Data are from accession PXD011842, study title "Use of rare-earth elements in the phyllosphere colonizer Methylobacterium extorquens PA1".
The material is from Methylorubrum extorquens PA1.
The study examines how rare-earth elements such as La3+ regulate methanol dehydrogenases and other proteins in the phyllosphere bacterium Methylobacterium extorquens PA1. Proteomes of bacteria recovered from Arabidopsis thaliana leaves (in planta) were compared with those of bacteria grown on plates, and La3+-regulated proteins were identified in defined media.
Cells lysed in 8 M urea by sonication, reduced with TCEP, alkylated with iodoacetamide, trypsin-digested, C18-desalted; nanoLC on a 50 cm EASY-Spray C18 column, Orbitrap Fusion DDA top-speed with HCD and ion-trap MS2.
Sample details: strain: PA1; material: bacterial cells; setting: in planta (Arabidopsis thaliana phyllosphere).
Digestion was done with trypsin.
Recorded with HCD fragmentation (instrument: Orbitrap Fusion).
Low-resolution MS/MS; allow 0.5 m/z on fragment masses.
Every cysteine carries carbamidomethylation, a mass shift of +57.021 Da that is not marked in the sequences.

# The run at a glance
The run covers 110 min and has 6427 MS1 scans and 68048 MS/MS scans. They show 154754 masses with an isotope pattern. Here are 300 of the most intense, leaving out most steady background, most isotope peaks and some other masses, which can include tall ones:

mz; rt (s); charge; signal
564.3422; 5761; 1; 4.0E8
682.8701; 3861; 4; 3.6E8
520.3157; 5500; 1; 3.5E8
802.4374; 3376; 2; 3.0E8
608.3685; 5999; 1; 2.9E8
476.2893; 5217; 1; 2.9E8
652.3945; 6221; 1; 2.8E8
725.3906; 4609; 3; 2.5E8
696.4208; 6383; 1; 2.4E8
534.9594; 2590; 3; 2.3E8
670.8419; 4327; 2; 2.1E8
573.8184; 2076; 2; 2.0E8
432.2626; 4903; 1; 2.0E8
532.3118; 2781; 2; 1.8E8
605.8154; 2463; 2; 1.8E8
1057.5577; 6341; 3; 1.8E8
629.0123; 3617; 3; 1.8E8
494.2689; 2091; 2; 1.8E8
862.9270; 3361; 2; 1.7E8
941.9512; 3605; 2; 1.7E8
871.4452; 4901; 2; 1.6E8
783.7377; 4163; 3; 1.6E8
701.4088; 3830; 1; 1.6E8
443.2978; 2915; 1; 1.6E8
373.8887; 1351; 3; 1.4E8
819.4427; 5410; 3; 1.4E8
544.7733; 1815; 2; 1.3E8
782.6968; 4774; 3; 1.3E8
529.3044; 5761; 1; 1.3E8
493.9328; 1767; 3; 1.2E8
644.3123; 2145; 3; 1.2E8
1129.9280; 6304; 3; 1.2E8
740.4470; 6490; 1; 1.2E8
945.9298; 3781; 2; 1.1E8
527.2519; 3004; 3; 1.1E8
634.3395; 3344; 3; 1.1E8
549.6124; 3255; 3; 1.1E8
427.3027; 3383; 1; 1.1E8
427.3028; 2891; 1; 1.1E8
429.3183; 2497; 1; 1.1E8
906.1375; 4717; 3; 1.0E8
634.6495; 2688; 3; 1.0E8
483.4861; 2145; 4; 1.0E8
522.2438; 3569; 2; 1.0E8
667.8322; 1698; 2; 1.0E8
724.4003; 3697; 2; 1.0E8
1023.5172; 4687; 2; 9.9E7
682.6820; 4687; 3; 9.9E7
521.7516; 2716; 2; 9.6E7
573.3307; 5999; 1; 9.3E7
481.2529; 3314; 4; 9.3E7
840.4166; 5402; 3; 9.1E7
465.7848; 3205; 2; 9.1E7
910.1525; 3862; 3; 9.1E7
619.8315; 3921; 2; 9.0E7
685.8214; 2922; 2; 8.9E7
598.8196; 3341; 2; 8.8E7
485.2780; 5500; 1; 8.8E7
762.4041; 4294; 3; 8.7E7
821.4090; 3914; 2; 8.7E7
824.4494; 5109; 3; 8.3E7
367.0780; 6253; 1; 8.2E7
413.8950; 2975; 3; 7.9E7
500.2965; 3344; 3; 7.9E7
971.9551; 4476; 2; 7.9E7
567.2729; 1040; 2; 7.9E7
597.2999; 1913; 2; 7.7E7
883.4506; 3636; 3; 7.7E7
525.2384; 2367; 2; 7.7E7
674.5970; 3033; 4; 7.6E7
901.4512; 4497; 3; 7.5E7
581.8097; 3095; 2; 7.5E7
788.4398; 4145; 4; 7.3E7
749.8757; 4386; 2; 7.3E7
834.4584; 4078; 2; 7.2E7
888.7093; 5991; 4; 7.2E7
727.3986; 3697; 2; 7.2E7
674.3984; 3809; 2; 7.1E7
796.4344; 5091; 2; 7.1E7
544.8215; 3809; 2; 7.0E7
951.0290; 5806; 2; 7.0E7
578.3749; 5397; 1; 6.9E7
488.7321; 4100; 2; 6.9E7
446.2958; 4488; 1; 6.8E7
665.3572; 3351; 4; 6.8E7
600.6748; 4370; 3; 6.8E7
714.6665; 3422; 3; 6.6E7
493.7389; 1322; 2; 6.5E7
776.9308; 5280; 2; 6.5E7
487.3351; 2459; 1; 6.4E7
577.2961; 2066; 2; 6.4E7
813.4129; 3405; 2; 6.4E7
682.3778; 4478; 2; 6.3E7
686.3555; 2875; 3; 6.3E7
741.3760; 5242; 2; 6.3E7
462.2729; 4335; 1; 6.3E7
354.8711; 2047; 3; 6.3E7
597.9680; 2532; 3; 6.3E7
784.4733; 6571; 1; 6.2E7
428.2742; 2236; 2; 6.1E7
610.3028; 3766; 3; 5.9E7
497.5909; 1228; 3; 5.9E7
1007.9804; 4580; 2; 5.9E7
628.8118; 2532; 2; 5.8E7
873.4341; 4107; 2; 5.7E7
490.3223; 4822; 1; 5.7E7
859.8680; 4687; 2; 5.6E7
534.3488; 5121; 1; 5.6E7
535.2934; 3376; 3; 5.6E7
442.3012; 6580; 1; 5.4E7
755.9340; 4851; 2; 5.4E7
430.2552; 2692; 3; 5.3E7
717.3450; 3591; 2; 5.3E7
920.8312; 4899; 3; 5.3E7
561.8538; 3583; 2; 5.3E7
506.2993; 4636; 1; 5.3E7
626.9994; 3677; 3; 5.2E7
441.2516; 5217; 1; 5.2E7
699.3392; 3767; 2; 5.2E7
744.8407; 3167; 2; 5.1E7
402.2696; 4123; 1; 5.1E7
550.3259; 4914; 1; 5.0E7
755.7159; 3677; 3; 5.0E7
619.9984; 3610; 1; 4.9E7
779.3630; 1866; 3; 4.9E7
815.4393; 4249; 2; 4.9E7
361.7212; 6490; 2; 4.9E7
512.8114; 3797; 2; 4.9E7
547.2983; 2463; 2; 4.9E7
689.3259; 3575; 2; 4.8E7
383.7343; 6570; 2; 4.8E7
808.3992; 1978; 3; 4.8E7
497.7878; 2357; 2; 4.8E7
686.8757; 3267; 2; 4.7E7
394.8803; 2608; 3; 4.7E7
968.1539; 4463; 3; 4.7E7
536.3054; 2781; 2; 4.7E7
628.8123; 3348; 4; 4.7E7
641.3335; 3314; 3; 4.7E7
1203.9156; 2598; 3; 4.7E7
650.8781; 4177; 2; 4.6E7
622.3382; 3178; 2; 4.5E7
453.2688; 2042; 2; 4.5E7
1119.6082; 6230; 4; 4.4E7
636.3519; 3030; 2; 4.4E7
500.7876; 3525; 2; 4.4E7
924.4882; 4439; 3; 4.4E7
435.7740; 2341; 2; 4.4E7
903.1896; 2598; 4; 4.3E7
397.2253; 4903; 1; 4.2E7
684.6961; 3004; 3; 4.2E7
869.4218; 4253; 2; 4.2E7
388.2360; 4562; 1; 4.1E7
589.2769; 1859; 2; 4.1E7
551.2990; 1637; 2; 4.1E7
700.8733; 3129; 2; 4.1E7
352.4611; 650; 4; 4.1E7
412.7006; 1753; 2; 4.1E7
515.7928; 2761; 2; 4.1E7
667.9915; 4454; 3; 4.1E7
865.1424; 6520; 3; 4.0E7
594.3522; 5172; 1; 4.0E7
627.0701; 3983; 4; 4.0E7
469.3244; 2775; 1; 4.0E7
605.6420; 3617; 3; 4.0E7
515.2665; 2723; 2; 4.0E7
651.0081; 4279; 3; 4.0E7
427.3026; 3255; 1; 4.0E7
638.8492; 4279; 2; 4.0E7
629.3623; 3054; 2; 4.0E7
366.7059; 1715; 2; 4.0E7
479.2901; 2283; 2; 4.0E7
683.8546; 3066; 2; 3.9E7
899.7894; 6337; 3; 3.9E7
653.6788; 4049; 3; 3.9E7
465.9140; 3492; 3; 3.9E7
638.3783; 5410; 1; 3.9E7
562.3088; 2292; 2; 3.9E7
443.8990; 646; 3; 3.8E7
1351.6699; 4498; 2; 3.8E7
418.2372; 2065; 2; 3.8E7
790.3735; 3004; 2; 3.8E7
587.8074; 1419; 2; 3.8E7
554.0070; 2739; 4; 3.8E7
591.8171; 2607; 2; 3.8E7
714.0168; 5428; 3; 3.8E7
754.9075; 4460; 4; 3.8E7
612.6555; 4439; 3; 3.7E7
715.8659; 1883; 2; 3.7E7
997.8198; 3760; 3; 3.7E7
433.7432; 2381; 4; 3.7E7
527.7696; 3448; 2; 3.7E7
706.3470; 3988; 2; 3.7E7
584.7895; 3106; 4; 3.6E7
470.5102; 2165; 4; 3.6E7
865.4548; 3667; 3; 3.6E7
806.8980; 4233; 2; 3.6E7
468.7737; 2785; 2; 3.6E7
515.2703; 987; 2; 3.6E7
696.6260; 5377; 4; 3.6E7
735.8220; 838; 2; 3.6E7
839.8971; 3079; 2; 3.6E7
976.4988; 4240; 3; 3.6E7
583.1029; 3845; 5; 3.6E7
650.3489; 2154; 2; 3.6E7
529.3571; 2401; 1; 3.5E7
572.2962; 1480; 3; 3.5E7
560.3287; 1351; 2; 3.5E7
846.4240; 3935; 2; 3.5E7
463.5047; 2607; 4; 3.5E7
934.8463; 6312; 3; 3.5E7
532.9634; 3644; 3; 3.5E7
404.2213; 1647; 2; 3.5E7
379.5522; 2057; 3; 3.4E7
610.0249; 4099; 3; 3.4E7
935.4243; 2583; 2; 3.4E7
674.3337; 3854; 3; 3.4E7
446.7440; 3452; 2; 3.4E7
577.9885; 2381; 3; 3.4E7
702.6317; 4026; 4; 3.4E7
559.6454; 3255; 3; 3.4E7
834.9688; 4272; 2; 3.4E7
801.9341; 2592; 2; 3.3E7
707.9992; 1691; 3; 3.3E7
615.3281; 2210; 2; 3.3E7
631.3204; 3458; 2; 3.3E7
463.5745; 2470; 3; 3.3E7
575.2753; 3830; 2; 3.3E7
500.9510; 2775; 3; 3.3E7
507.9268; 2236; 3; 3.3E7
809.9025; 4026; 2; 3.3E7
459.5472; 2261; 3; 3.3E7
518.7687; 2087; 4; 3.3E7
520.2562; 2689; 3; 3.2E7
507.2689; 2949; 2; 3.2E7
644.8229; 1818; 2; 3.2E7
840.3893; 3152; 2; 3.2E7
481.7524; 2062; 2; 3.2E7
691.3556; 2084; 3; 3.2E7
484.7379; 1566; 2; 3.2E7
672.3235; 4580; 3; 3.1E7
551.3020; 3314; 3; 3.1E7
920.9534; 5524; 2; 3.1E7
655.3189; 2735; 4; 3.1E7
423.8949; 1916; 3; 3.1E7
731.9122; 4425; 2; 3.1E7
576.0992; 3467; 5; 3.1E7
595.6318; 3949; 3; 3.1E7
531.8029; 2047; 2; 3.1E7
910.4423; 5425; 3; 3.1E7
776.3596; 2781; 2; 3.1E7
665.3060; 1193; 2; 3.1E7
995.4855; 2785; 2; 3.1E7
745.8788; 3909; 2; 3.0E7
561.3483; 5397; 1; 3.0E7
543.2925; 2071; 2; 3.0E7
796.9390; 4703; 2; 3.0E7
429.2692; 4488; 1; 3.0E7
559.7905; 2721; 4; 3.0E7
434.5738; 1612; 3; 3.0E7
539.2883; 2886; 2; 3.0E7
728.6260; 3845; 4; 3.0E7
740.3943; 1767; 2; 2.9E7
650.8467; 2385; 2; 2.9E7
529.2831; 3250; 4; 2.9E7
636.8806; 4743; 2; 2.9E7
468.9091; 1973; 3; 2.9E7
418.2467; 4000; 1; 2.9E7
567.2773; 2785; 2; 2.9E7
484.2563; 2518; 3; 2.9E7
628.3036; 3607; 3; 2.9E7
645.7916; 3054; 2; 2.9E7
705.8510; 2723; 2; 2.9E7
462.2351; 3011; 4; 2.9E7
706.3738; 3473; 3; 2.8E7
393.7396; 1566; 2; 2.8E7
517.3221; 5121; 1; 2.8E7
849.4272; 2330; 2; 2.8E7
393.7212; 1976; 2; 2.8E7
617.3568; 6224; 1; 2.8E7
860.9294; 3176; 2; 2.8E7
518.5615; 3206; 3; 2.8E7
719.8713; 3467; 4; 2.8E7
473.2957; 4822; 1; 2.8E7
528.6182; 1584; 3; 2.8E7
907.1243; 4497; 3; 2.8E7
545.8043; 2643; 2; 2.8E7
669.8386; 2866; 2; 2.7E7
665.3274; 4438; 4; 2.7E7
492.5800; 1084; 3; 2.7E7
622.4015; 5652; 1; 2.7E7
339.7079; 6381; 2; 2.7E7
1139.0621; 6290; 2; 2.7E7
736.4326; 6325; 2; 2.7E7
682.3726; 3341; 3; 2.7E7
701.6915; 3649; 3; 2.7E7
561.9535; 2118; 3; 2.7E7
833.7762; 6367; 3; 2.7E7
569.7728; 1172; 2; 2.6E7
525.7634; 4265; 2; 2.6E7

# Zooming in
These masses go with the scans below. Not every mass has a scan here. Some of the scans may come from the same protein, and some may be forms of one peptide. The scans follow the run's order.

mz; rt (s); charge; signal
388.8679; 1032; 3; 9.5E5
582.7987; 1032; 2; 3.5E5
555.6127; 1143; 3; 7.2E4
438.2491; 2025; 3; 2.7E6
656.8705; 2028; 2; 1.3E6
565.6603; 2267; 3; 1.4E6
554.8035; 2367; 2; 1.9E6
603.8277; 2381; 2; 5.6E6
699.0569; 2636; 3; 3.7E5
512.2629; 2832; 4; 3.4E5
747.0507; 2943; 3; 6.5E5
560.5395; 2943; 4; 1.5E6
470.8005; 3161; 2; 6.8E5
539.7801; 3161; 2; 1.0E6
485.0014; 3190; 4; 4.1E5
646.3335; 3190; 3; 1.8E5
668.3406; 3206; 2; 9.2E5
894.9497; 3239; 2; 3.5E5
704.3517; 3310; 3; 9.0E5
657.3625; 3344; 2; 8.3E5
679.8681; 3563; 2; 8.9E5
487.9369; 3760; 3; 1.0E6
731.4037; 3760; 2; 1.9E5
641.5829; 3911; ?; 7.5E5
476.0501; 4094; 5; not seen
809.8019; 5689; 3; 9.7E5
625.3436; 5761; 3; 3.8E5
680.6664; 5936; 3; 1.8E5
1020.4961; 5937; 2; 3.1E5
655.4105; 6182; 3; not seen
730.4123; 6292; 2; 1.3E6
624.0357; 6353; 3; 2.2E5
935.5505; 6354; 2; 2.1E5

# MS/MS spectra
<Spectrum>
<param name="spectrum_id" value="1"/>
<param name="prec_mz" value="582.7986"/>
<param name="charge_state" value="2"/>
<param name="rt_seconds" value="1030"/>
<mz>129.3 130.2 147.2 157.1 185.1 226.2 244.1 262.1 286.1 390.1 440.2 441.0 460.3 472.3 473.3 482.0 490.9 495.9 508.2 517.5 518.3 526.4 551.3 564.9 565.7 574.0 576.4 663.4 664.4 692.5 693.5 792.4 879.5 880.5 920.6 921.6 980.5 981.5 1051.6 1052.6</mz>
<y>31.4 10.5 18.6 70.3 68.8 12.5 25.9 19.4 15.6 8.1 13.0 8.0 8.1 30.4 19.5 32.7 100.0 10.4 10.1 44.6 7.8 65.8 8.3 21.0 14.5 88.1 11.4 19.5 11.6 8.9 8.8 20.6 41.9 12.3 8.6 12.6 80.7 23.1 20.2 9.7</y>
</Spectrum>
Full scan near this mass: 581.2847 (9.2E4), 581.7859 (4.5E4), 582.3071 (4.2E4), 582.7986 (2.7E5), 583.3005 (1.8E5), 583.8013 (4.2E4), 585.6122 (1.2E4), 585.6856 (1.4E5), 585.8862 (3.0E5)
Best hit: IATSESWKDK [0.99]
Protein: Single-stranded DNA-binding protein (Mchl_2518, B7L0Y9, Methylorubrum extorquens)
Assignments: 147.2: y1 | 157.1: a2 | 185.1: b2 | 244.1: y2-H2O | 262.1: y2 | 286.1: b3 | 390.1: y3 | 440.2: y7 2+ | 482.0: y8-H2O 2+ | 490.9: y8 2+ | 517.5: y9-H2O 2+ | 526.4: y9 2+ | 574.0: p-H2O 2+ | 576.4: y4 | 663.4: y5 | 792.4: y6 | 879.5: y7 | 880.5: y7 isotope | 980.5: y8 | 981.5: y8 isotope | 1051.6: y9 | 1052.6: y9 isotope

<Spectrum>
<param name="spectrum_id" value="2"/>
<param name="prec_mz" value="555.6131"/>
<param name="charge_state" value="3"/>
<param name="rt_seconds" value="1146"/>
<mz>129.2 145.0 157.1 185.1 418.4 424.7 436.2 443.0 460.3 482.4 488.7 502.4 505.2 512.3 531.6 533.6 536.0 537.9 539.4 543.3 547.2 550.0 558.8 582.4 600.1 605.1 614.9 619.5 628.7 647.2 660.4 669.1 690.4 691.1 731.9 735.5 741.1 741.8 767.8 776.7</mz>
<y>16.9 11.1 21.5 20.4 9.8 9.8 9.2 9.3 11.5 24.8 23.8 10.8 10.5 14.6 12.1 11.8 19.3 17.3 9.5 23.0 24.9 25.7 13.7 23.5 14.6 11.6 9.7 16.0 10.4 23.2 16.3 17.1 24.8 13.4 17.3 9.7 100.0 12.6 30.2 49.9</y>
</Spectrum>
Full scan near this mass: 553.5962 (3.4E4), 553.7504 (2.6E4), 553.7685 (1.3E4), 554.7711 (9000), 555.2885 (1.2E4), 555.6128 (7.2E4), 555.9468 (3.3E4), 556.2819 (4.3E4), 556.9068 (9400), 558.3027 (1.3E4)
Compared with scan 1, the neutral mass is about 500.23 Da heavier. Recurring here: scan 1's b2. Shifted by that mass, divided by the ion's charge: that scan's y7 2+ to 690.4 (y12 2+ here), y8 2+ to 741.1 (y13 2+ here), y9 2+ to 776.7 (y14 2+ here).
Best hit: IATSESWKDKASGER [0.90]
Protein: Single-stranded DNA-binding protein (Mchl_2518, B7L0Y9, Methylorubrum extorquens)
Assignments: 157.1: a2 or y1-H2O | 185.1: b2 | 582.4: y10 2+ | 647.2: y6 or y11 2+ | 690.4: y12 2+ | 741.1: y13 2+ | 767.8: y14-H2O 2+ or y14-NH3 2+ | 776.7: y14 2+

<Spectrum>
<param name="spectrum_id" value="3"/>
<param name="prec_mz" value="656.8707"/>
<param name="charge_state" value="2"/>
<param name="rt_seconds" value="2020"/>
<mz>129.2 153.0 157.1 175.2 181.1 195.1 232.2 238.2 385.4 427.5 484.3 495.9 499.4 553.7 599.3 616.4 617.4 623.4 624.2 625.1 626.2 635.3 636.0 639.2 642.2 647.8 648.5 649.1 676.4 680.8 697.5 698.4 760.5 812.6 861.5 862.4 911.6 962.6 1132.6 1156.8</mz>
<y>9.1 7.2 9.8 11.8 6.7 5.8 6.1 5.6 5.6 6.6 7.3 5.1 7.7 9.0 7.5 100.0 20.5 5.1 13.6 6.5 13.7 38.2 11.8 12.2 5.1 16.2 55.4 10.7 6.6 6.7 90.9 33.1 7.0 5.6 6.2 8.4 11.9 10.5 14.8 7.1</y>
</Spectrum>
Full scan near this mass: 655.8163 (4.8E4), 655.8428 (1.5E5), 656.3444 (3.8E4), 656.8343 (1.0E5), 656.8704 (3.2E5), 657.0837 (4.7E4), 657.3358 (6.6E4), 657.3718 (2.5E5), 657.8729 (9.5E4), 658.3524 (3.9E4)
Best hit: RLSSGDPVVNLR [0.90]
Protein: Single-stranded DNA-binding protein (Mchl_2518, B7L0Y9, Methylorubrum extorquens)
Assignments: 129.2: a1 | 157.1: y1-H2O | 175.2: y1 | 385.4: y3-NH3 | 427.5: b4-NH3 | 484.3: b5-NH3 | 599.3: b6-NH3 | 616.4: b6 | 617.4: b6 isotope | 647.8: p-H2O 2+ | 697.5: y6 | 698.4: y6 isotope | 911.6: b9 | 1156.8: y11

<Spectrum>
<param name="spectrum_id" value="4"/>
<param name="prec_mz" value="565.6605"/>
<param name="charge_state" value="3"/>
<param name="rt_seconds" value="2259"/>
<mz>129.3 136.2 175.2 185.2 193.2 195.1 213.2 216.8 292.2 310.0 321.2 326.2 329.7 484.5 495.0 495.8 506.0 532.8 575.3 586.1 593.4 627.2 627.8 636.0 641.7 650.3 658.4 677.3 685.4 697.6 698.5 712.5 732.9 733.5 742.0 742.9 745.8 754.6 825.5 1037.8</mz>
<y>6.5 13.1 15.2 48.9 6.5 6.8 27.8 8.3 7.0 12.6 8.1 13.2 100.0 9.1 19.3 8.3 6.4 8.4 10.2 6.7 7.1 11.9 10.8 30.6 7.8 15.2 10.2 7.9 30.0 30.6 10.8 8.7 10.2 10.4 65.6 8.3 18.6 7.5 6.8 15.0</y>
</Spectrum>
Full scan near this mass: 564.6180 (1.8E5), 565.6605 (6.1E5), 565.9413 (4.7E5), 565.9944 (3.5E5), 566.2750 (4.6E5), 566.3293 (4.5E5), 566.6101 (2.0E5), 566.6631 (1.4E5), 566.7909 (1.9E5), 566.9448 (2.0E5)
Best hit: VILVGNLGRDPETRR [0.90]
Protein: Single-stranded DNA-binding protein (Mchl_2518, B7L0Y9, Methylorubrum extorquens)
Assignments: 175.2: y1 | 185.2: a2 | 195.1: b2-H2O | 213.2: b2 | 216.8: y3 2+ | 326.2: b3 | 329.7: y8 3+ or y5 2+ | 495.0: y13 3+ | 532.8: y14 3+ | 636.0: y11 2+ | 658.4: y5 | 685.4: y12 2+ | 742.0: y13 2+ | 1037.8: b10

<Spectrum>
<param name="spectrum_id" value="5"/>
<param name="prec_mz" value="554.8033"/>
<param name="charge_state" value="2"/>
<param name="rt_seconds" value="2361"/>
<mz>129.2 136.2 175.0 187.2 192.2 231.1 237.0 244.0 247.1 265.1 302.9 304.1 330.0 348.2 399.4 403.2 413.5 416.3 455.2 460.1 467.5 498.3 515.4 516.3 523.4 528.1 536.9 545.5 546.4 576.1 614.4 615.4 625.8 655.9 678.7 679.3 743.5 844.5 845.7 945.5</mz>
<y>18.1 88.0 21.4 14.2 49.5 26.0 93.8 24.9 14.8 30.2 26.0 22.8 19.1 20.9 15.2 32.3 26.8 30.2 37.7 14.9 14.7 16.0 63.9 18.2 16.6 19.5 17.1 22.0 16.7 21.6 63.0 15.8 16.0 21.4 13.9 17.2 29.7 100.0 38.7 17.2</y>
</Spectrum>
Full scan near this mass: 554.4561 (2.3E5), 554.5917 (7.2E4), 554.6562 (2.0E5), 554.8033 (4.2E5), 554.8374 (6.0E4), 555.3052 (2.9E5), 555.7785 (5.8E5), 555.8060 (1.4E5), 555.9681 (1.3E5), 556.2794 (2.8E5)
Best hit: YTTEVVLQR [0.99]
Protein: Single-stranded DNA-binding protein (Mchl_2518, B7L0Y9, Methylorubrum extorquens)
Assignments: 175.0: y1 | 237.0: a2 | 247.1: b2-H2O | 265.1: b2 | 348.2: b3-H2O | 416.3: y3 | 498.3: y4-NH3 | 515.4: y4 | 516.3: y4 isotope | 614.4: y5 | 615.4: y5 isotope | 743.5: y6 | 844.5: y7 | 845.7: y7 isotope | 945.5: y8

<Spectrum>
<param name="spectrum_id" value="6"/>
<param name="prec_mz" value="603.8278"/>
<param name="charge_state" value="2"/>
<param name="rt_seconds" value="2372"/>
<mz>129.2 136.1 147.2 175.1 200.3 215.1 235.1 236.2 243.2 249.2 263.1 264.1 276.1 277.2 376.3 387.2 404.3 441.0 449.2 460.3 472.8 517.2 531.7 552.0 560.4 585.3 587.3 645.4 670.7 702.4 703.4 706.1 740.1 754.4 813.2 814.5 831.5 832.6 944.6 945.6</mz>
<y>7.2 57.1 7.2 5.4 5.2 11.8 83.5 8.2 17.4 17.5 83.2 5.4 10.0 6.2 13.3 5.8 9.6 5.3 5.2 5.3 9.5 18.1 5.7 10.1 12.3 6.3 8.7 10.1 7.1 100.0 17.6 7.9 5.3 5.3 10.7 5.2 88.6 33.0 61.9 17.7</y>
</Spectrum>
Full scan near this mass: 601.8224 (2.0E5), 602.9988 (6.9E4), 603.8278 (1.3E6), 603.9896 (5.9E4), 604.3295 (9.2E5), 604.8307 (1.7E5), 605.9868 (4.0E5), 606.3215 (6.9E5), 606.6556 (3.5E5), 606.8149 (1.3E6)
Best hit: VYIEGQLQTR [0.99]
Protein: Single-stranded DNA-binding protein (Mchl_2518, B7L0Y9, Methylorubrum extorquens)
Assignments: 136.1: Imm-Y | 175.1: y1 | 235.1: a2 | 263.1: b2 | 276.1: y2 | 376.3: b3 | 387.2: y3-NH3 | 404.3: y3 | 472.8: y8 2+ | 517.2: y4 | 645.4: y5 | 702.4: y6 | 703.4: y6 isotope | 814.5: y7-NH3 | 831.5: y7 | 832.6: y7 isotope | 944.6: y8 | 945.6: y8 isotope

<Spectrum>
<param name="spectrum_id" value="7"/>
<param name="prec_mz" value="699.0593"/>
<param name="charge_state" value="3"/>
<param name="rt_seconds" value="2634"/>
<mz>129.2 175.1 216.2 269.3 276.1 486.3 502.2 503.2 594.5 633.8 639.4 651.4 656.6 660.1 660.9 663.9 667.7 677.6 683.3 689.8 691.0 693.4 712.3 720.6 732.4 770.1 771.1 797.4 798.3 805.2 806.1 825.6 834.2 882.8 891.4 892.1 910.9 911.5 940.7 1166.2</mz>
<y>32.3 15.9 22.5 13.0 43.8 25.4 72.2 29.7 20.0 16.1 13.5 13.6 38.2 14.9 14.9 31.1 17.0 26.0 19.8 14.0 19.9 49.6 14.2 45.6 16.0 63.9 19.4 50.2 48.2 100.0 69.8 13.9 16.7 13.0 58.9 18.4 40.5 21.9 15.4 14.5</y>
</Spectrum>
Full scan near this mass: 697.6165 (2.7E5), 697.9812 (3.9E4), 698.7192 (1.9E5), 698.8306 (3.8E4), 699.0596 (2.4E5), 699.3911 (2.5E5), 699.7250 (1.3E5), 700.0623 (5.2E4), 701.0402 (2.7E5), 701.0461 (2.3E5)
Best hit: AGSVNKVILVGNLGRDPETR [0.99]
Protein: Single-stranded DNA-binding protein (Mchl_2518, B7L0Y9, Methylorubrum extorquens)
Assignments: 129.2: b2 | 175.1: y1 | 216.2: b3 | 276.1: y2 | 502.2: y4 | 503.2: y4 isotope | 594.5: y16 3+ | 633.8: b13 2+ | 639.4: b7-NH3 | 656.6: y18 3+ or b7 | 663.9: y12 2+ | 693.4: p-H2O 3+ | 720.6: y13 2+ | 770.1: y14 2+ | 797.4: b16 2+ | 834.2: y15 2+ | 882.8: b9 or y16-NH3 2+ | 891.4: y16 2+ | 910.9: b18 2+ | 940.7: y17 2+

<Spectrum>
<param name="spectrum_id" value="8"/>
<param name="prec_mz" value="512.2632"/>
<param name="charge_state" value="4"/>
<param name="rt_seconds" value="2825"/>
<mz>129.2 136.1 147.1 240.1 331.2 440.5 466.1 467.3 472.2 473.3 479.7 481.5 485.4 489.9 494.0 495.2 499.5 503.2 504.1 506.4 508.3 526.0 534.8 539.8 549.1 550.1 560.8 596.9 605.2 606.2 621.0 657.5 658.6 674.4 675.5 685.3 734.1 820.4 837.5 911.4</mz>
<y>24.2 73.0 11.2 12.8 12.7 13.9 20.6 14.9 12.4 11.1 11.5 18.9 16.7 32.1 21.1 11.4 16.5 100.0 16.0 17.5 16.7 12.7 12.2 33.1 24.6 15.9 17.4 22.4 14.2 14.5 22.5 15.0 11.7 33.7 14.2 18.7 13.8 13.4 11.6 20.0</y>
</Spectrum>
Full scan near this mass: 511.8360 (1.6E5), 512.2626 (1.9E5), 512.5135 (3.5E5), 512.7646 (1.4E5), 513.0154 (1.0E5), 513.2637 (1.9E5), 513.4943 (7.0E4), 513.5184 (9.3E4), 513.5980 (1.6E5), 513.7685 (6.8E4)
Best hit: EKTEWHSVVIYNDNLAK [0.99]
Protein: Single-stranded DNA-binding protein (Mchl_2518, B7L0Y9, Methylorubrum extorquens)
Assignments: 129.2: y1-H2O | 136.1: Imm-Y | 147.1: y1 | 240.1: b2-H2O | 331.2: y3 | 499.5: b8 2+ | 534.8: b13 3+ | 539.8: b9-H2O 2+ | 549.1: b9 2+ | 605.2: b10 2+ | 674.4: y6 or b5 | 820.4: y7-NH3 | 837.5: y7

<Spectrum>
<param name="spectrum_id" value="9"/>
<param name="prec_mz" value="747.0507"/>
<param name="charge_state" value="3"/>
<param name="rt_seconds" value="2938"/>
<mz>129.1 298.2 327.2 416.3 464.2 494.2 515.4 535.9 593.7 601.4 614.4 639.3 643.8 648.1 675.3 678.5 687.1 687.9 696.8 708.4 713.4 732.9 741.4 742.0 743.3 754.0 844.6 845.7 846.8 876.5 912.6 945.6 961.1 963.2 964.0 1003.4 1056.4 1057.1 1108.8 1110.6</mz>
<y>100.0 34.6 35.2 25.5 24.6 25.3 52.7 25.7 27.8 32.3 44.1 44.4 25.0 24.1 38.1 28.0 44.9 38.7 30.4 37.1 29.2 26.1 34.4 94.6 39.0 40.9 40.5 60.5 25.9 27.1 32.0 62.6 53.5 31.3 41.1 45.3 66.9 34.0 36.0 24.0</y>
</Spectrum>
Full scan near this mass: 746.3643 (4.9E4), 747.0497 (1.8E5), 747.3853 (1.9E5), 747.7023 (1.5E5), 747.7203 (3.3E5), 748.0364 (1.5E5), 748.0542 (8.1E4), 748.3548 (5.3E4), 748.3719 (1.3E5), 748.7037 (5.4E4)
Against scan 5, the neutral mass is about 1130.54 Da heavier. Shared peaks include that scan's y4, y5, y7 and y8.
Best hit: KWTDQSGAEKYTTEVVLQR [0.99]
Protein: Single-stranded DNA-binding protein (Mchl_2518, B7L0Y9, Methylorubrum extorquens)
Assignments: 298.2: b2-NH3 | 416.3: y3 or b3 | 515.4: y4 | 614.4: y5 | 648.1: b11 2+ | 741.4: p-H2O 3+ | 844.6: y7 | 912.6: y16 2+ or b16 2+ | 945.6: y8 | 963.2: y17 2+ | 1003.4: b9 | 1056.4: y18 2+ | 1108.8: y9

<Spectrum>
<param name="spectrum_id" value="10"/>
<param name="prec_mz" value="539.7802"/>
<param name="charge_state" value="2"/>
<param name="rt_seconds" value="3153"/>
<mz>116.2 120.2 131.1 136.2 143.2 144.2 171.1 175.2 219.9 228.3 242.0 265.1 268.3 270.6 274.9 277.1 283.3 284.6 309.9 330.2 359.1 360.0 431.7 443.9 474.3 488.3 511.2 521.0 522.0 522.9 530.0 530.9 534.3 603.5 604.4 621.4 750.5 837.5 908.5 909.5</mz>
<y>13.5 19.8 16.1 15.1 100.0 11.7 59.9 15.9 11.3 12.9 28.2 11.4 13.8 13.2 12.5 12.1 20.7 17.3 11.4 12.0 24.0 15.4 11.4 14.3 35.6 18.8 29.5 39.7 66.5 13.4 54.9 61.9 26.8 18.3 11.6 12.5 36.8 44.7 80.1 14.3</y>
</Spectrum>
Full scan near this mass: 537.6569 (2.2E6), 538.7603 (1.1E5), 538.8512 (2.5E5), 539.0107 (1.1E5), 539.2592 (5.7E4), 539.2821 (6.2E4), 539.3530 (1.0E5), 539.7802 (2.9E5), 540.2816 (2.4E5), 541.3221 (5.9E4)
Best hit: AVASFEDALR [0.99]
Protein: Glutathione S-transferase (BK022_20680, A0A1S1P5N8, Methylorubrum extorquens)
Assignments: 120.2: Imm-F | 143.2: a2 | 171.1: b2 | 175.2: y1 | 474.3: y4 | 530.9: p-H2O 2+ | 603.5: y5 | 750.5: y6 | 837.5: y7 | 908.5: y8 | 909.5: y8 isotope

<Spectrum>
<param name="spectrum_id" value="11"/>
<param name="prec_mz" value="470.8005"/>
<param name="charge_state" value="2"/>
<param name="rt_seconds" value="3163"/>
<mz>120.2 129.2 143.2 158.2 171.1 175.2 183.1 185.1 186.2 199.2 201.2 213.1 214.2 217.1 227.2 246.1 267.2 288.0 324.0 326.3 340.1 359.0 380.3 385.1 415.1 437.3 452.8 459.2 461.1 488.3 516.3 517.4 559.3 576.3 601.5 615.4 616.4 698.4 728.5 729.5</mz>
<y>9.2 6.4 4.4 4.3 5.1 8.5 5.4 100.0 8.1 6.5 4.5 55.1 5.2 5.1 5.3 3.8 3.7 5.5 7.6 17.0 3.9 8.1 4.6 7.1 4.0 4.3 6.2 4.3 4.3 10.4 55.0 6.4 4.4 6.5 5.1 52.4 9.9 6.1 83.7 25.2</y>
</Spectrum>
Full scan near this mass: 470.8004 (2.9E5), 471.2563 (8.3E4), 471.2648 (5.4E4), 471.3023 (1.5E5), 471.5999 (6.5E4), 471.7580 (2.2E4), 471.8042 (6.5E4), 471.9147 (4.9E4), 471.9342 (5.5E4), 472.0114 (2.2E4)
Relative to scan 4, the neutral mass is about 754.37 Da lighter. The peaks in common include scan 4's b2, b3 and y1.
Best hit: VILVGNLGR [0.99]
Protein: Single-stranded DNA-binding protein (Mchl_2518, B7L0Y9, Methylorubrum extorquens)
Assignments: 158.2: y1-NH3 | 175.2: y1 | 185.1: a2 | 213.1: b2 | 326.3: b3 | 459.2: y4 | 516.3: y5 | 517.4: y5 isotope | 615.4: y6 | 616.4: y6 isotope | 728.5: y7 | 729.5: y7 isotope

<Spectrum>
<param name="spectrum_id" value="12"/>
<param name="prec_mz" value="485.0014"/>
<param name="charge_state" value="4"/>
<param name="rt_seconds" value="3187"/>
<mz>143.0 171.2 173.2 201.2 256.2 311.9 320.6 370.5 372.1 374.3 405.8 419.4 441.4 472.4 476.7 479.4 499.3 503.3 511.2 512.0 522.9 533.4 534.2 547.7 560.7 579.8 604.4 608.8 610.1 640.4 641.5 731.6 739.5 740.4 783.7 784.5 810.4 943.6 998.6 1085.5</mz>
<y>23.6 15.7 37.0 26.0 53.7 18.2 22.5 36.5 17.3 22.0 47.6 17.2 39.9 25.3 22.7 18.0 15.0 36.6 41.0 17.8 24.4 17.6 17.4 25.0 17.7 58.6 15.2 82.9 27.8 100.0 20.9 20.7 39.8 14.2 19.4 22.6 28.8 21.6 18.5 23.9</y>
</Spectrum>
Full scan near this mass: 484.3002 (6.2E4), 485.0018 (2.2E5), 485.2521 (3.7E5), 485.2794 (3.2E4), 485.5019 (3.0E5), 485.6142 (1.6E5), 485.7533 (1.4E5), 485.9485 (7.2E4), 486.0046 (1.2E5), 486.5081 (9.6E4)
Best hit: LSGLDDRDLAAAVEHQAR [0.99]
Protein: Ubiquinone biosynthesis hydroxylase, UbiH/UbiF/VisC/COQ6 family (Mchl_4269, B7L2K1, Methylorubrum extorquens)
Assignments: 173.2: a2 | 201.2: b2 | 256.2: y4 2+ | 320.6: y5 2+ | 374.3: y3 | 405.8: y7 2+ | 441.4: y8 2+ | 476.7: y9 2+ | 511.2: y4 | 533.4: y10 2+ | 560.7: y15 3+ | 579.8: y16 3+ | 608.8: y17 3+ | 640.4: y5 | 641.5: y5 isotope | 739.5: y6 | 810.4: y7

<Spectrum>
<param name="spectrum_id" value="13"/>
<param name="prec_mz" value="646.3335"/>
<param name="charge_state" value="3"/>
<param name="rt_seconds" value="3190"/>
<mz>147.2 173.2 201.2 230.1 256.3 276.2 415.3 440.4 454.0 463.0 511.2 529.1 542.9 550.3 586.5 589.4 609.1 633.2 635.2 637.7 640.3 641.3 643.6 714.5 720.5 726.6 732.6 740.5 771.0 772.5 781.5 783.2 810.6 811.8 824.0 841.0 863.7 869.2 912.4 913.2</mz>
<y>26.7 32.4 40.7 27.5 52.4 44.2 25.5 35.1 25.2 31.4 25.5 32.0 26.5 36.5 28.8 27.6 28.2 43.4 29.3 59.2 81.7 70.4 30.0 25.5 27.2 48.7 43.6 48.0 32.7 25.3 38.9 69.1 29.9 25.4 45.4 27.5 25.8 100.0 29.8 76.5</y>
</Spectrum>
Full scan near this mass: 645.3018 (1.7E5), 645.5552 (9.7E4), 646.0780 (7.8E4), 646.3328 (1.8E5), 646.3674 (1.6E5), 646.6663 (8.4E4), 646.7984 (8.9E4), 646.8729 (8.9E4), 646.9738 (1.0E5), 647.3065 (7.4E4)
Same neutral mass as scan 12, in a different charge state and at about the same time. Shared peaks include scan 12's b2, y4, y4 2+, y5, y7 and y17 3+.
Best hit: LSGLDDRDLAAAVEHQAR [0.90]
Protein: Ubiquinone biosynthesis hydroxylase, UbiH/UbiF/VisC/COQ6 family (Mchl_4269, B7L2K1, Methylorubrum extorquens)
Assignments: 173.2: a2 | 201.2: b2 | 256.3: y4 2+ | 511.2: y4 | 529.1: b10 2+ | 609.1: y17 3+ | 640.3: y5 | 726.6: y13 2+ | 810.6: y7 | 863.7: y8-H2O | 869.2: y16 2+ | 912.4: y17 2+

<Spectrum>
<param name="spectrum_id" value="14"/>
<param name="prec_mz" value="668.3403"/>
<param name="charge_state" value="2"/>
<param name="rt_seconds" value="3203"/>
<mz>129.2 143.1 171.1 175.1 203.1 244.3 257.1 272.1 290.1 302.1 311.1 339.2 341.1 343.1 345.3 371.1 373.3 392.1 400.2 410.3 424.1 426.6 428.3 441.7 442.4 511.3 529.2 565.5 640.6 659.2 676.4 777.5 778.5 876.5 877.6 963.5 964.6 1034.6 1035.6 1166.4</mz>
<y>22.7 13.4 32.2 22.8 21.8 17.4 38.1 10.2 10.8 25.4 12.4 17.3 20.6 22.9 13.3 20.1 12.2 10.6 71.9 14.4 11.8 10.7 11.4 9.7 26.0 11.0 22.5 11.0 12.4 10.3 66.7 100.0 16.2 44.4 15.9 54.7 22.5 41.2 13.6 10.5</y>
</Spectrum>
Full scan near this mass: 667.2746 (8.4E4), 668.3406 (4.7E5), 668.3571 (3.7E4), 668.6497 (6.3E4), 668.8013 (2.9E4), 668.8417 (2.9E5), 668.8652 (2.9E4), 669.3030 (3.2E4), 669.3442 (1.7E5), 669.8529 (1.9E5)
Best hit: VAMASVTFEPGAR [0.99]
Protein: Cupin domain-containing protein (KEC54_07765, A0AAX3WL89, Methylorubrum extorquens)
Assignments: 143.1: a2 | 171.1: b2 | 175.1: y1 | 302.1: b3 | 339.2: y6 2+ | 345.3: a4 | 373.3: b4 | 400.2: y4 | 511.3: y5-H2O | 529.2: y5 | 659.2: p-H2O 2+ | 676.4: y6 | 777.5: y7 | 778.5: y7 isotope | 876.5: y8 | 877.6: y8 isotope | 963.5: y9 | 964.6: y9 isotope | 1034.6: y10 | 1035.6: y10 isotope

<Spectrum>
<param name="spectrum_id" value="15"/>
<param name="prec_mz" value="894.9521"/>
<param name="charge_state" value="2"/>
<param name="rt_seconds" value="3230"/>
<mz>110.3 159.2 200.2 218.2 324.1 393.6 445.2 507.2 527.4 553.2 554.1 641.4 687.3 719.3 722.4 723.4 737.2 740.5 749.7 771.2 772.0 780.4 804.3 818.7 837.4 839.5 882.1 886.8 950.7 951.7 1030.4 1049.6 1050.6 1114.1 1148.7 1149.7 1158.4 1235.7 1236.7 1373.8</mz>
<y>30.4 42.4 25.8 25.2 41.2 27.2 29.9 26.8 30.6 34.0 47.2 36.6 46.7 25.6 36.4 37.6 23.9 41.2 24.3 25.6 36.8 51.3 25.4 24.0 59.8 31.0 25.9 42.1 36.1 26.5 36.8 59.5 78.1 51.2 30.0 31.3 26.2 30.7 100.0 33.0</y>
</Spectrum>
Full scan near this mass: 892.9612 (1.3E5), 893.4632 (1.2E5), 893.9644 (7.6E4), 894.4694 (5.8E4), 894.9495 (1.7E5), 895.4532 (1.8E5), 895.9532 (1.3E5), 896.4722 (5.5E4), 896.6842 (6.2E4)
Best hit: TEWHSVVIYNDNLAK [0.99]
Protein: Single-stranded DNA-binding protein (Mchl_2518, B7L0Y9, Methylorubrum extorquens)
Assignments: 110.3: Imm-H | 159.2: Imm-W | 200.2: y2-H2O | 218.2: y2 | 445.2: y4 | 554.1: b4 | 641.4: b5 | 687.3: y12 2+ | 722.4: b6-H2O | 740.5: b6 | 771.2: y13-H2O 2+ | 837.4: y7 | 839.5: b7 | 950.7: y8 | 951.7: y8 isotope | 1049.6: y9 | 1148.7: y10 | 1235.7: y11

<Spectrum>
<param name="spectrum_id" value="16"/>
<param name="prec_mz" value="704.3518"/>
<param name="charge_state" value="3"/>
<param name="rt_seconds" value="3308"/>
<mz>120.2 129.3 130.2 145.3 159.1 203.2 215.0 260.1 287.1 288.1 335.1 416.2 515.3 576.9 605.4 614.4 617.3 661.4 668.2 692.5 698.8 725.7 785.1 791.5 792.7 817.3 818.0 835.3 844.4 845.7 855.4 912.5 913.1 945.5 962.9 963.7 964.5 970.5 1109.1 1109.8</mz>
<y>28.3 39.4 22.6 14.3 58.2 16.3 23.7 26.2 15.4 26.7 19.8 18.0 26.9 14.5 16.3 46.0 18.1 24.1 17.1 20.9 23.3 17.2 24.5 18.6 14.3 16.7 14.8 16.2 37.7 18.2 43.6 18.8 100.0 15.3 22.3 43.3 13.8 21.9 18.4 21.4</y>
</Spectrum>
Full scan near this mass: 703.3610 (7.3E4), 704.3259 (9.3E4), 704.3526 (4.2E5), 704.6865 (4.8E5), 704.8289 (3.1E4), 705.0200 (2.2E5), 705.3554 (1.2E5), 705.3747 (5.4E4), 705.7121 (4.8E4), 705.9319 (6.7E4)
Against scan 9, this peptide measures about 128.10 Da lighter. Recurring here: scan 9's y4, y5, y7, y8 and y17 2+.
Best hit: WTDQSGAEKYTTEVVLQR [0.99]
Protein: Single-stranded DNA-binding protein (Mchl_2518, B7L0Y9, Methylorubrum extorquens)
Assignments: 159.1: Imm-W | 260.1: a2 | 288.1: b2 | 416.2: y3 | 515.3: y4 | 614.4: y5 | 844.4: y7 | 855.4: y15 2+ | 912.5: y16 2+ | 945.5: y8 | 962.9: y17 2+

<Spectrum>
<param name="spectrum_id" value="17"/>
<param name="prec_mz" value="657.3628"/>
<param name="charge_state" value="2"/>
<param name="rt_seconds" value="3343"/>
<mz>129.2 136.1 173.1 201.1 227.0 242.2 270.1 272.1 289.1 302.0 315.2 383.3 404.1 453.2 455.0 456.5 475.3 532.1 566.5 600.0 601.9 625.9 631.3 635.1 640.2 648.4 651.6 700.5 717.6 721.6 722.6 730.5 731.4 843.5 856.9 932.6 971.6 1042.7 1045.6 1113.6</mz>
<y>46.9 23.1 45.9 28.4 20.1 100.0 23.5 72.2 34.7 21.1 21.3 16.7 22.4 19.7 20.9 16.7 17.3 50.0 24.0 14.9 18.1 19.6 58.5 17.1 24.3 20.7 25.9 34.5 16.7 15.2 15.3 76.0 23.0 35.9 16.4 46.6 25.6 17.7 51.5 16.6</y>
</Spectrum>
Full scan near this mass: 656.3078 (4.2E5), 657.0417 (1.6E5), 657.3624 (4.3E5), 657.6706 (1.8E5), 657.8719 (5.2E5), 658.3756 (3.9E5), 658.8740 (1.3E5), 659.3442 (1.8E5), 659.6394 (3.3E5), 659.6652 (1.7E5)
Best hit: SLAAQLVVGADGGR [0.99]
Protein: Ubiquinone biosynthesis hydroxylase, UbiH/UbiF/VisC/COQ6 family (Mchl_4269, B7L2K1, Methylorubrum extorquens)
Assignments: 173.1: a2 | 201.1: b2 | 272.1: b3 | 289.1: y3 | 315.2: a4 | 404.1: y4 | 453.2: b5-H2O | 475.3: y5 | 532.1: y6 | 566.5: b6-H2O | 631.3: y7 | 648.4: p-H2O 2+ | 730.5: y8 | 731.4: y8 isotope | 843.5: y9 | 971.6: y10 | 1042.7: y11 | 1113.6: y12

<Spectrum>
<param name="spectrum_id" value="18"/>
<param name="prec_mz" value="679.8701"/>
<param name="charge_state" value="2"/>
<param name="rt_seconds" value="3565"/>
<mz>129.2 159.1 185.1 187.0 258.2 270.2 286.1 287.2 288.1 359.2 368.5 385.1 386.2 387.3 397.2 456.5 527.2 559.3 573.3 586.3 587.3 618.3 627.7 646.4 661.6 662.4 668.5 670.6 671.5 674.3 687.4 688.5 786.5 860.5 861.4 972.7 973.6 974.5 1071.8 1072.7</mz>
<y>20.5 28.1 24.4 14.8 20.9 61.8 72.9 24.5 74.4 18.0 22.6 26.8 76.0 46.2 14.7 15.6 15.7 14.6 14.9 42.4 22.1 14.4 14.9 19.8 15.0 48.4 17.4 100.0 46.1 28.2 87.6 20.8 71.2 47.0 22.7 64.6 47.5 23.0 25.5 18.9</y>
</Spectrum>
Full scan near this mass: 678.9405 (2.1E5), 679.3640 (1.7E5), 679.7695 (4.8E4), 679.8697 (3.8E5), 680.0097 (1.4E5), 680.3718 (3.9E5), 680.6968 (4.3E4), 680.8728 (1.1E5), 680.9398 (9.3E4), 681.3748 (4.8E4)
Best hit: SSLVWVTAEPAAK [0.99]
Protein: Ubiquinone biosynthesis hydroxylase, UbiH/UbiF/VisC/COQ6 family (Mchl_4269, B7L2K1, Methylorubrum extorquens)
Assignments: 129.2: y1-H2O | 159.1: Imm-W | 270.2: b3-H2O | 288.1: b3 | 359.2: a4 | 386.2: y4 | 573.3: b5 | 586.3: y6 | 670.6: p-H2O 2+ | 687.4: y7 | 688.5: y7 isotope | 786.5: y8 | 972.7: y9 | 1071.8: y10 | 1072.7: y10 isotope

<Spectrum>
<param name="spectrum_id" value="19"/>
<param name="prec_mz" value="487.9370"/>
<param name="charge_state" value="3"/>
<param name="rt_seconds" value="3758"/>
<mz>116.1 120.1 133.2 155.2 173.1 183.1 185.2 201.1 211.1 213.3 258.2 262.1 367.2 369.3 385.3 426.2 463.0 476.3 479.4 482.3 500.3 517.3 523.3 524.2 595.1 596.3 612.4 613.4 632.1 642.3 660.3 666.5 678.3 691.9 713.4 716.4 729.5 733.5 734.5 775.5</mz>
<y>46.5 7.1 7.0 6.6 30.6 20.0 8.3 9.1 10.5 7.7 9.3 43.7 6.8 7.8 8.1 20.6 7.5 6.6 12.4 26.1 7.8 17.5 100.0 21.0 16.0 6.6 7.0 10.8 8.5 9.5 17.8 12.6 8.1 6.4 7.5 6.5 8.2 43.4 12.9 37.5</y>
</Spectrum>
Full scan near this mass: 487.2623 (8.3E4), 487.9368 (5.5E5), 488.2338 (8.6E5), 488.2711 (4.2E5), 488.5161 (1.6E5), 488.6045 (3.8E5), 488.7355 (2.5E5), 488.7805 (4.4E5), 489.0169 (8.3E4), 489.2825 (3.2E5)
Best hit: NGPFTLVPLPGGHR [0.90]
Protein: Ubiquinone biosynthesis hydroxylase, UbiH/UbiF/VisC/COQ6 family (Mchl_4269, B7L2K1, Methylorubrum extorquens)
Assignments: 120.1: Imm-F | 185.2: y3 2+ | 262.1: y5 2+ | 367.2: y7 2+ | 369.3: y3 | 426.2: y4 | 482.3: p-H2O 3+ | 500.3: b5-NH3 | 517.3: b5 | 523.3: y5 | 524.2: y5 isotope | 612.4: b6-H2O | 613.4: b6-NH3 | 716.4: y7-NH3 | 729.5: b7 | 733.5: y7 | 734.5: y7 isotope

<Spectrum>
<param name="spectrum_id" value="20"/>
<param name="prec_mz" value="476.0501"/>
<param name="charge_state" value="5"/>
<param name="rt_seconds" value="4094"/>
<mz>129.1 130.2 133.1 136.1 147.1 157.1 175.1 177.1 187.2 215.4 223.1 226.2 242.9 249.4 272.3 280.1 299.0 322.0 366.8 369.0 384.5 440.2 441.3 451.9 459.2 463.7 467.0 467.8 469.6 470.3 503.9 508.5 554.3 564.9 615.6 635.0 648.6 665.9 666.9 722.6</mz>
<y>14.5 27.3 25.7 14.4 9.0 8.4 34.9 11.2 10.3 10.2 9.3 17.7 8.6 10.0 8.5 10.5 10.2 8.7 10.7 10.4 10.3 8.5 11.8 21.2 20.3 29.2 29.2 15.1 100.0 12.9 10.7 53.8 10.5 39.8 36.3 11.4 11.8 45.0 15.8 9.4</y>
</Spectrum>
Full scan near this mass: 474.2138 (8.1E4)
Best hit: EWSYPQAALTTLLAHERPHR [0.90]
Protein: Ubiquinone biosynthesis hydroxylase, UbiH/UbiF/VisC/COQ6 family (Mchl_4269, B7L2K1, Methylorubrum extorquens)
Assignments: 136.1: Imm-Y | 175.1: y1 | 451.9: y7 2+ | 508.5: y8 2+ | 564.9: y9 2+ | 615.6: y10 2+ | 665.9: y11 2+ | 722.6: y12 2+

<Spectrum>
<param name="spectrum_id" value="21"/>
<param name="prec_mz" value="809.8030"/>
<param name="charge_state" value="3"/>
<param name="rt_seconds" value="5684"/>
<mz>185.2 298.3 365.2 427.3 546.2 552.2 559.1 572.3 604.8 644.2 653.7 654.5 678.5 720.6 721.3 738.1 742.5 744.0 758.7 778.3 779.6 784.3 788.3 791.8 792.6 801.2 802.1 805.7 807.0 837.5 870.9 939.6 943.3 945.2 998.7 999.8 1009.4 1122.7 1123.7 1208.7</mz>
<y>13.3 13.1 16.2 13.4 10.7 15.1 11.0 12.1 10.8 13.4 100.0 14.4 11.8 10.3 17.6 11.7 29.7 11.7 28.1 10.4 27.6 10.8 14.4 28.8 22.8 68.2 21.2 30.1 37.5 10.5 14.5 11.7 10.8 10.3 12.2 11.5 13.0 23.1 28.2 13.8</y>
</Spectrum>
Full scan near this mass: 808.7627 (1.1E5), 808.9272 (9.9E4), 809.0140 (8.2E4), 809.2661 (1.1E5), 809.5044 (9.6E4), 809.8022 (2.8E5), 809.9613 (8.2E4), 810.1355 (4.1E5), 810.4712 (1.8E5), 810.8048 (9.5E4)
Best hit: LALIGEAAHVFPPIGAQGLNLGLR [0.90]
Protein: Ubiquinone biosynthesis hydroxylase, UbiH/UbiF/VisC/COQ6 family (Mchl_4269, B7L2K1, Methylorubrum extorquens)
Assignments: 185.2: b2 | 298.3: b3 | 572.3: y5 | 604.8: y12 2+ | 653.7: y13 2+ | 742.5: y7 | 744.0: b15 2+ | 779.6: b16 2+ | 998.7: y10 | 1009.4: y20 2+ | 1122.7: b11 | 1208.7: y12

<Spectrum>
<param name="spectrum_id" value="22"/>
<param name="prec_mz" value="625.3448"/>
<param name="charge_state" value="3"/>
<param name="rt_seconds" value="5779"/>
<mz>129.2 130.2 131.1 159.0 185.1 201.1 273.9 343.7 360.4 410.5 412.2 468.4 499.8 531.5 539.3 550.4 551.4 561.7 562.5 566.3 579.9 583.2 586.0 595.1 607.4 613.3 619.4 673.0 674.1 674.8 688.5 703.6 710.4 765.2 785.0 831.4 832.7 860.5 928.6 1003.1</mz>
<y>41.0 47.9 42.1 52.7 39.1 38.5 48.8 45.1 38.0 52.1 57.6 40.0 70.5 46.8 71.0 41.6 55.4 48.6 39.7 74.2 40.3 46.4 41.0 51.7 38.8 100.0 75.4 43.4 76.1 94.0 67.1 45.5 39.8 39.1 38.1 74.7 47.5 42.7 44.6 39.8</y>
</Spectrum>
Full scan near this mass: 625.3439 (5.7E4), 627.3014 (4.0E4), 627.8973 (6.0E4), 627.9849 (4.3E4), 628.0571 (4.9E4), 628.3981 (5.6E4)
Best hit: no confident match

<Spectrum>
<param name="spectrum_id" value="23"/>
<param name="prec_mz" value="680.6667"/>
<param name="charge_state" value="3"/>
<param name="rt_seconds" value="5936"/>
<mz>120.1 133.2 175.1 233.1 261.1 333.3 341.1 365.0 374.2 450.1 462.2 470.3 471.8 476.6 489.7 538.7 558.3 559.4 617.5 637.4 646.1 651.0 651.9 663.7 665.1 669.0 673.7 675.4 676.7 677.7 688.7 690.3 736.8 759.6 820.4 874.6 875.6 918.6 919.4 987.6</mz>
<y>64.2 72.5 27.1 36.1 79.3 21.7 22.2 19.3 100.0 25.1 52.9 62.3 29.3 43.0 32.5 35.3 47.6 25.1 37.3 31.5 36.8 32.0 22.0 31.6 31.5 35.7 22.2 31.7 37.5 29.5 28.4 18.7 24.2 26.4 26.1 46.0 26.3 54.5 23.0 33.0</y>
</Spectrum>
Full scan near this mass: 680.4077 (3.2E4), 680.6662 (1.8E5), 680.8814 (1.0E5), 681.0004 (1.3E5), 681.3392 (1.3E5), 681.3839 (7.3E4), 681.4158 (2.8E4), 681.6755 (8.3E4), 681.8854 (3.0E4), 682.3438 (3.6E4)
Best hit: FSAAEIGLDAFGWNVESAR [0.90]
Protein: Ubiquinone biosynthesis hydroxylase, UbiH/UbiF/VisC/COQ6 family (Mchl_4269, B7L2K1, Methylorubrum extorquens)
Assignments: 120.1: Imm-F | 175.1: y1 | 333.3: y3 | 462.2: y4 | 675.4: y6 | 918.6: y8

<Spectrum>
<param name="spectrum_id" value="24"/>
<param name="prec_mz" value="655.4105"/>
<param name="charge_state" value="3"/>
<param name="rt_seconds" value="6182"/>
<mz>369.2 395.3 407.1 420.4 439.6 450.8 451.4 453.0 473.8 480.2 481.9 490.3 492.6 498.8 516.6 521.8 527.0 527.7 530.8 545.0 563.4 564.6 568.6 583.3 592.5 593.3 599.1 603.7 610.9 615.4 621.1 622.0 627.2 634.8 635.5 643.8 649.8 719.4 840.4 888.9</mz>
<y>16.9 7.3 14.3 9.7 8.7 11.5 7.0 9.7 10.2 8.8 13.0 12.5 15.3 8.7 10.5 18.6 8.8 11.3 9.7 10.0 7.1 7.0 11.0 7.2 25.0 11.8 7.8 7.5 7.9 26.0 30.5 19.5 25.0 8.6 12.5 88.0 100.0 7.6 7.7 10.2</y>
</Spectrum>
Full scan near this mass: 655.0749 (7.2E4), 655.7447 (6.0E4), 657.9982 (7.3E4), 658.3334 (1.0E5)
Best hit: none found

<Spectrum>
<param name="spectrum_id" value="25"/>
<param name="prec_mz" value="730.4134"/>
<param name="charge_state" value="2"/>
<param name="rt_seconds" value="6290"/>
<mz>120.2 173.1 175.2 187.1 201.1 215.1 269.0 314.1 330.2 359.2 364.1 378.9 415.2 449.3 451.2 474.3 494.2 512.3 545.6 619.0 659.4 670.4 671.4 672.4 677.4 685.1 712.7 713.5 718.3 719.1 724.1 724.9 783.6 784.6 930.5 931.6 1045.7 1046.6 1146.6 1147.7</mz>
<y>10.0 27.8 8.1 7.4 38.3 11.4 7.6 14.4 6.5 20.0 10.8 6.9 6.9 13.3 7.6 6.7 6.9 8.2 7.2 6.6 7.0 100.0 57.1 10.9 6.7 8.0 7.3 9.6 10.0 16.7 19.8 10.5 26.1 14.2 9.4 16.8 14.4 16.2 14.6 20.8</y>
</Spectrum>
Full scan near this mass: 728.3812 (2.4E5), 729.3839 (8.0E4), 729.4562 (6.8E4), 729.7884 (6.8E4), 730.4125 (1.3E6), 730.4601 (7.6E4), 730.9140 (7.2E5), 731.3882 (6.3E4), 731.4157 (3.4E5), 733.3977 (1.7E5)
Best hit: SLLTDFLPVDALR [0.99]
Protein: Ubiquinone biosynthesis hydroxylase, UbiH/UbiF/VisC/COQ6 family (Mchl_4269, B7L2K1, Methylorubrum extorquens)
Assignments: 120.2: Imm-F | 173.1: a2 | 175.2: y1 | 201.1: b2 | 359.2: y3 | 415.2: b4 | 474.3: y4 | 512.3: b5-H2O | 659.4: b6-H2O | 670.4: y6 | 671.4: y6 isotope | 677.4: b6 | 783.6: y7 | 784.6: y7 isotope | 930.5: y8 | 1045.7: y9 | 1146.6: y10

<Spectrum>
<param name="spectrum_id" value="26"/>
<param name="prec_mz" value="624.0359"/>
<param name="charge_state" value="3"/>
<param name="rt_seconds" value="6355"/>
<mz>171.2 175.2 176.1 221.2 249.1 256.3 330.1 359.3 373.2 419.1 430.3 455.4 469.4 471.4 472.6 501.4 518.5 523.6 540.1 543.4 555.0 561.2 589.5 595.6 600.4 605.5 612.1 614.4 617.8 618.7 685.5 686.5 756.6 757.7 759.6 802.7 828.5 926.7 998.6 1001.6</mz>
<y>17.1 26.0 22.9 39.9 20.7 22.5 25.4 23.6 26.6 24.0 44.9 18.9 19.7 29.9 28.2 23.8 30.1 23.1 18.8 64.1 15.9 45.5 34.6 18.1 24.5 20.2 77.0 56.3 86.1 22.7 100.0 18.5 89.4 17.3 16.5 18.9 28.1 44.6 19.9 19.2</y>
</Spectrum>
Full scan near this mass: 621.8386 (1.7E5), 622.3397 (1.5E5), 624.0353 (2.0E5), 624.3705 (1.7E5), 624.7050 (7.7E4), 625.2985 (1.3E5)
Best hit: FTVAVVGAGAAGLAAALALAR [0.99]
Protein: Ubiquinone biosynthesis hydroxylase, UbiH/UbiF/VisC/COQ6 family (Mchl_4269, B7L2K1, Methylorubrum extorquens)
Assignments: 175.2: y1 | 221.2: a2 | 249.1: b2 | 359.3: y3 | 419.1: b4 | 430.3: y4 | 501.4: b12 2+ | 518.5: b5 | 543.4: y5 | 614.4: y6 | 685.5: y7 | 686.5: y7 isotope | 756.6: b18 2+ or y8 | 926.7: y10 | 1001.6: b12

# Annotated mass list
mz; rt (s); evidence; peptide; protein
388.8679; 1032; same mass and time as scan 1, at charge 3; IATSESWKDK; Single-stranded DNA-binding protein (B7L0Y9)
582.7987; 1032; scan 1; IATSESWKDK; Single-stranded DNA-binding protein (B7L0Y9)
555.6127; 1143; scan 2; IATSESWKDKASGER; Single-stranded DNA-binding protein (B7L0Y9)
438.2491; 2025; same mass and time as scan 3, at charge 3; RLSSGDPVVNLR; Single-stranded DNA-binding protein (B7L0Y9)
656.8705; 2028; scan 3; RLSSGDPVVNLR; Single-stranded DNA-binding protein (B7L0Y9)
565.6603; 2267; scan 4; VILVGNLGRDPETRR; Single-stranded DNA-binding protein (B7L0Y9)
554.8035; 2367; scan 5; YTTEVVLQR; Single-stranded DNA-binding protein (B7L0Y9)
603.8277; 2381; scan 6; VYIEGQLQTR; Single-stranded DNA-binding protein (B7L0Y9)
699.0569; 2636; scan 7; AGSVNKVILVGNLGRDPETR; Single-stranded DNA-binding protein (B7L0Y9)
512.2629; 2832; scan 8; EKTEWHSVVIYNDNLAK; Single-stranded DNA-binding protein (B7L0Y9)
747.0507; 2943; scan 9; KWTDQSGAEKYTTEVVLQR; Single-stranded DNA-binding protein (B7L0Y9)
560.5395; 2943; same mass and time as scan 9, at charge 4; KWTDQSGAEKYTTEVVLQR; Single-stranded DNA-binding protein (B7L0Y9)
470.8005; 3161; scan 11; VILVGNLGR; Single-stranded DNA-binding protein (B7L0Y9)
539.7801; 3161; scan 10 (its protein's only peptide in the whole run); AVASFEDALR; Glutathione S-transferase (A0A1S1P5N8) (rests on one peptide)
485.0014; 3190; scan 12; LSGLDDRDLAAAVEHQAR; Ubiquinone biosynthesis hydroxylase, UbiH/UbiF/VisC/COQ6 family (B7L2K1)
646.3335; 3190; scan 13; LSGLDDRDLAAAVEHQAR; Ubiquinone biosynthesis hydroxylase, UbiH/UbiF/VisC/COQ6 family (B7L2K1)
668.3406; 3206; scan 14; VAMASVTFEPGAR; Cupin domain-containing protein (A0AAX3WL89)
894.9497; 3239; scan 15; TEWHSVVIYNDNLAK; Single-stranded DNA-binding protein (B7L0Y9)
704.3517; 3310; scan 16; WTDQSGAEKYTTEVVLQR; Single-stranded DNA-binding protein (B7L0Y9)
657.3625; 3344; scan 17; SLAAQLVVGADGGR; Ubiquinone biosynthesis hydroxylase, UbiH/UbiF/VisC/COQ6 family (B7L2K1)
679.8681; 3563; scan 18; SSLVWVTAEPAAK; Ubiquinone biosynthesis hydroxylase, UbiH/UbiF/VisC/COQ6 family (B7L2K1)
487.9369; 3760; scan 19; NGPFTLVPLPGGHR; Ubiquinone biosynthesis hydroxylase, UbiH/UbiF/VisC/COQ6 family (B7L2K1)
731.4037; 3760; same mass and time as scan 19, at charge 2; NGPFTLVPLPGGHR; Ubiquinone biosynthesis hydroxylase, UbiH/UbiF/VisC/COQ6 family (B7L2K1)
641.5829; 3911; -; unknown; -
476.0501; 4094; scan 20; EWSYPQAALTTLLAHERPHR; Ubiquinone biosynthesis hydroxylase, UbiH/UbiF/VisC/COQ6 family (B7L2K1)
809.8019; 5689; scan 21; LALIGEAAHVFPPIGAQGLNLGLR; Ubiquinone biosynthesis hydroxylase, UbiH/UbiF/VisC/COQ6 family (B7L2K1)
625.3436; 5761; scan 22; unknown; -
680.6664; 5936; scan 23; FSAAEIGLDAFGWNVESAR; Ubiquinone biosynthesis hydroxylase, UbiH/UbiF/VisC/COQ6 family (B7L2K1)
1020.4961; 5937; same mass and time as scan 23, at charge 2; FSAAEIGLDAFGWNVESAR; Ubiquinone biosynthesis hydroxylase, UbiH/UbiF/VisC/COQ6 family (B7L2K1)
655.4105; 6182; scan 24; unknown; -
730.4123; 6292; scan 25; SLLTDFLPVDALR; Ubiquinone biosynthesis hydroxylase, UbiH/UbiF/VisC/COQ6 family (B7L2K1)
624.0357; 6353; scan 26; FTVAVVGAGAAGLAAALALAR; Ubiquinone biosynthesis hydroxylase, UbiH/UbiF/VisC/COQ6 family (B7L2K1)
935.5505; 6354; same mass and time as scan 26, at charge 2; FTVAVVGAGAAGLAAALALAR; Ubiquinone biosynthesis hydroxylase, UbiH/UbiF/VisC/COQ6 family (B7L2K1)

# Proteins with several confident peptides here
- Scans 1, 2, 3, 4, 5, 6, 7, 8, 9, 11, 15 and 16: 12 peptides of Single-stranded DNA-binding protein (Mchl_2518, B7L0Y9, Methylorubrum extorquens). These scans cover residues 2-48, 50-66 and 78-106 of its 189 residues.
- Scans 12, 13, 17, 18, 19, 20, 21, 23, 25 and 26: 9 peptides of Ubiquinone biosynthesis hydroxylase, UbiH/UbiF/VisC/COQ6 family (Mchl_4269, B7L2K1, Methylorubrum extorquens). These scans cover residues 19-39, 105-123, 164-177, 190-209, 219-245, 247-264, 294-317 and 366-378 of its 411 residues.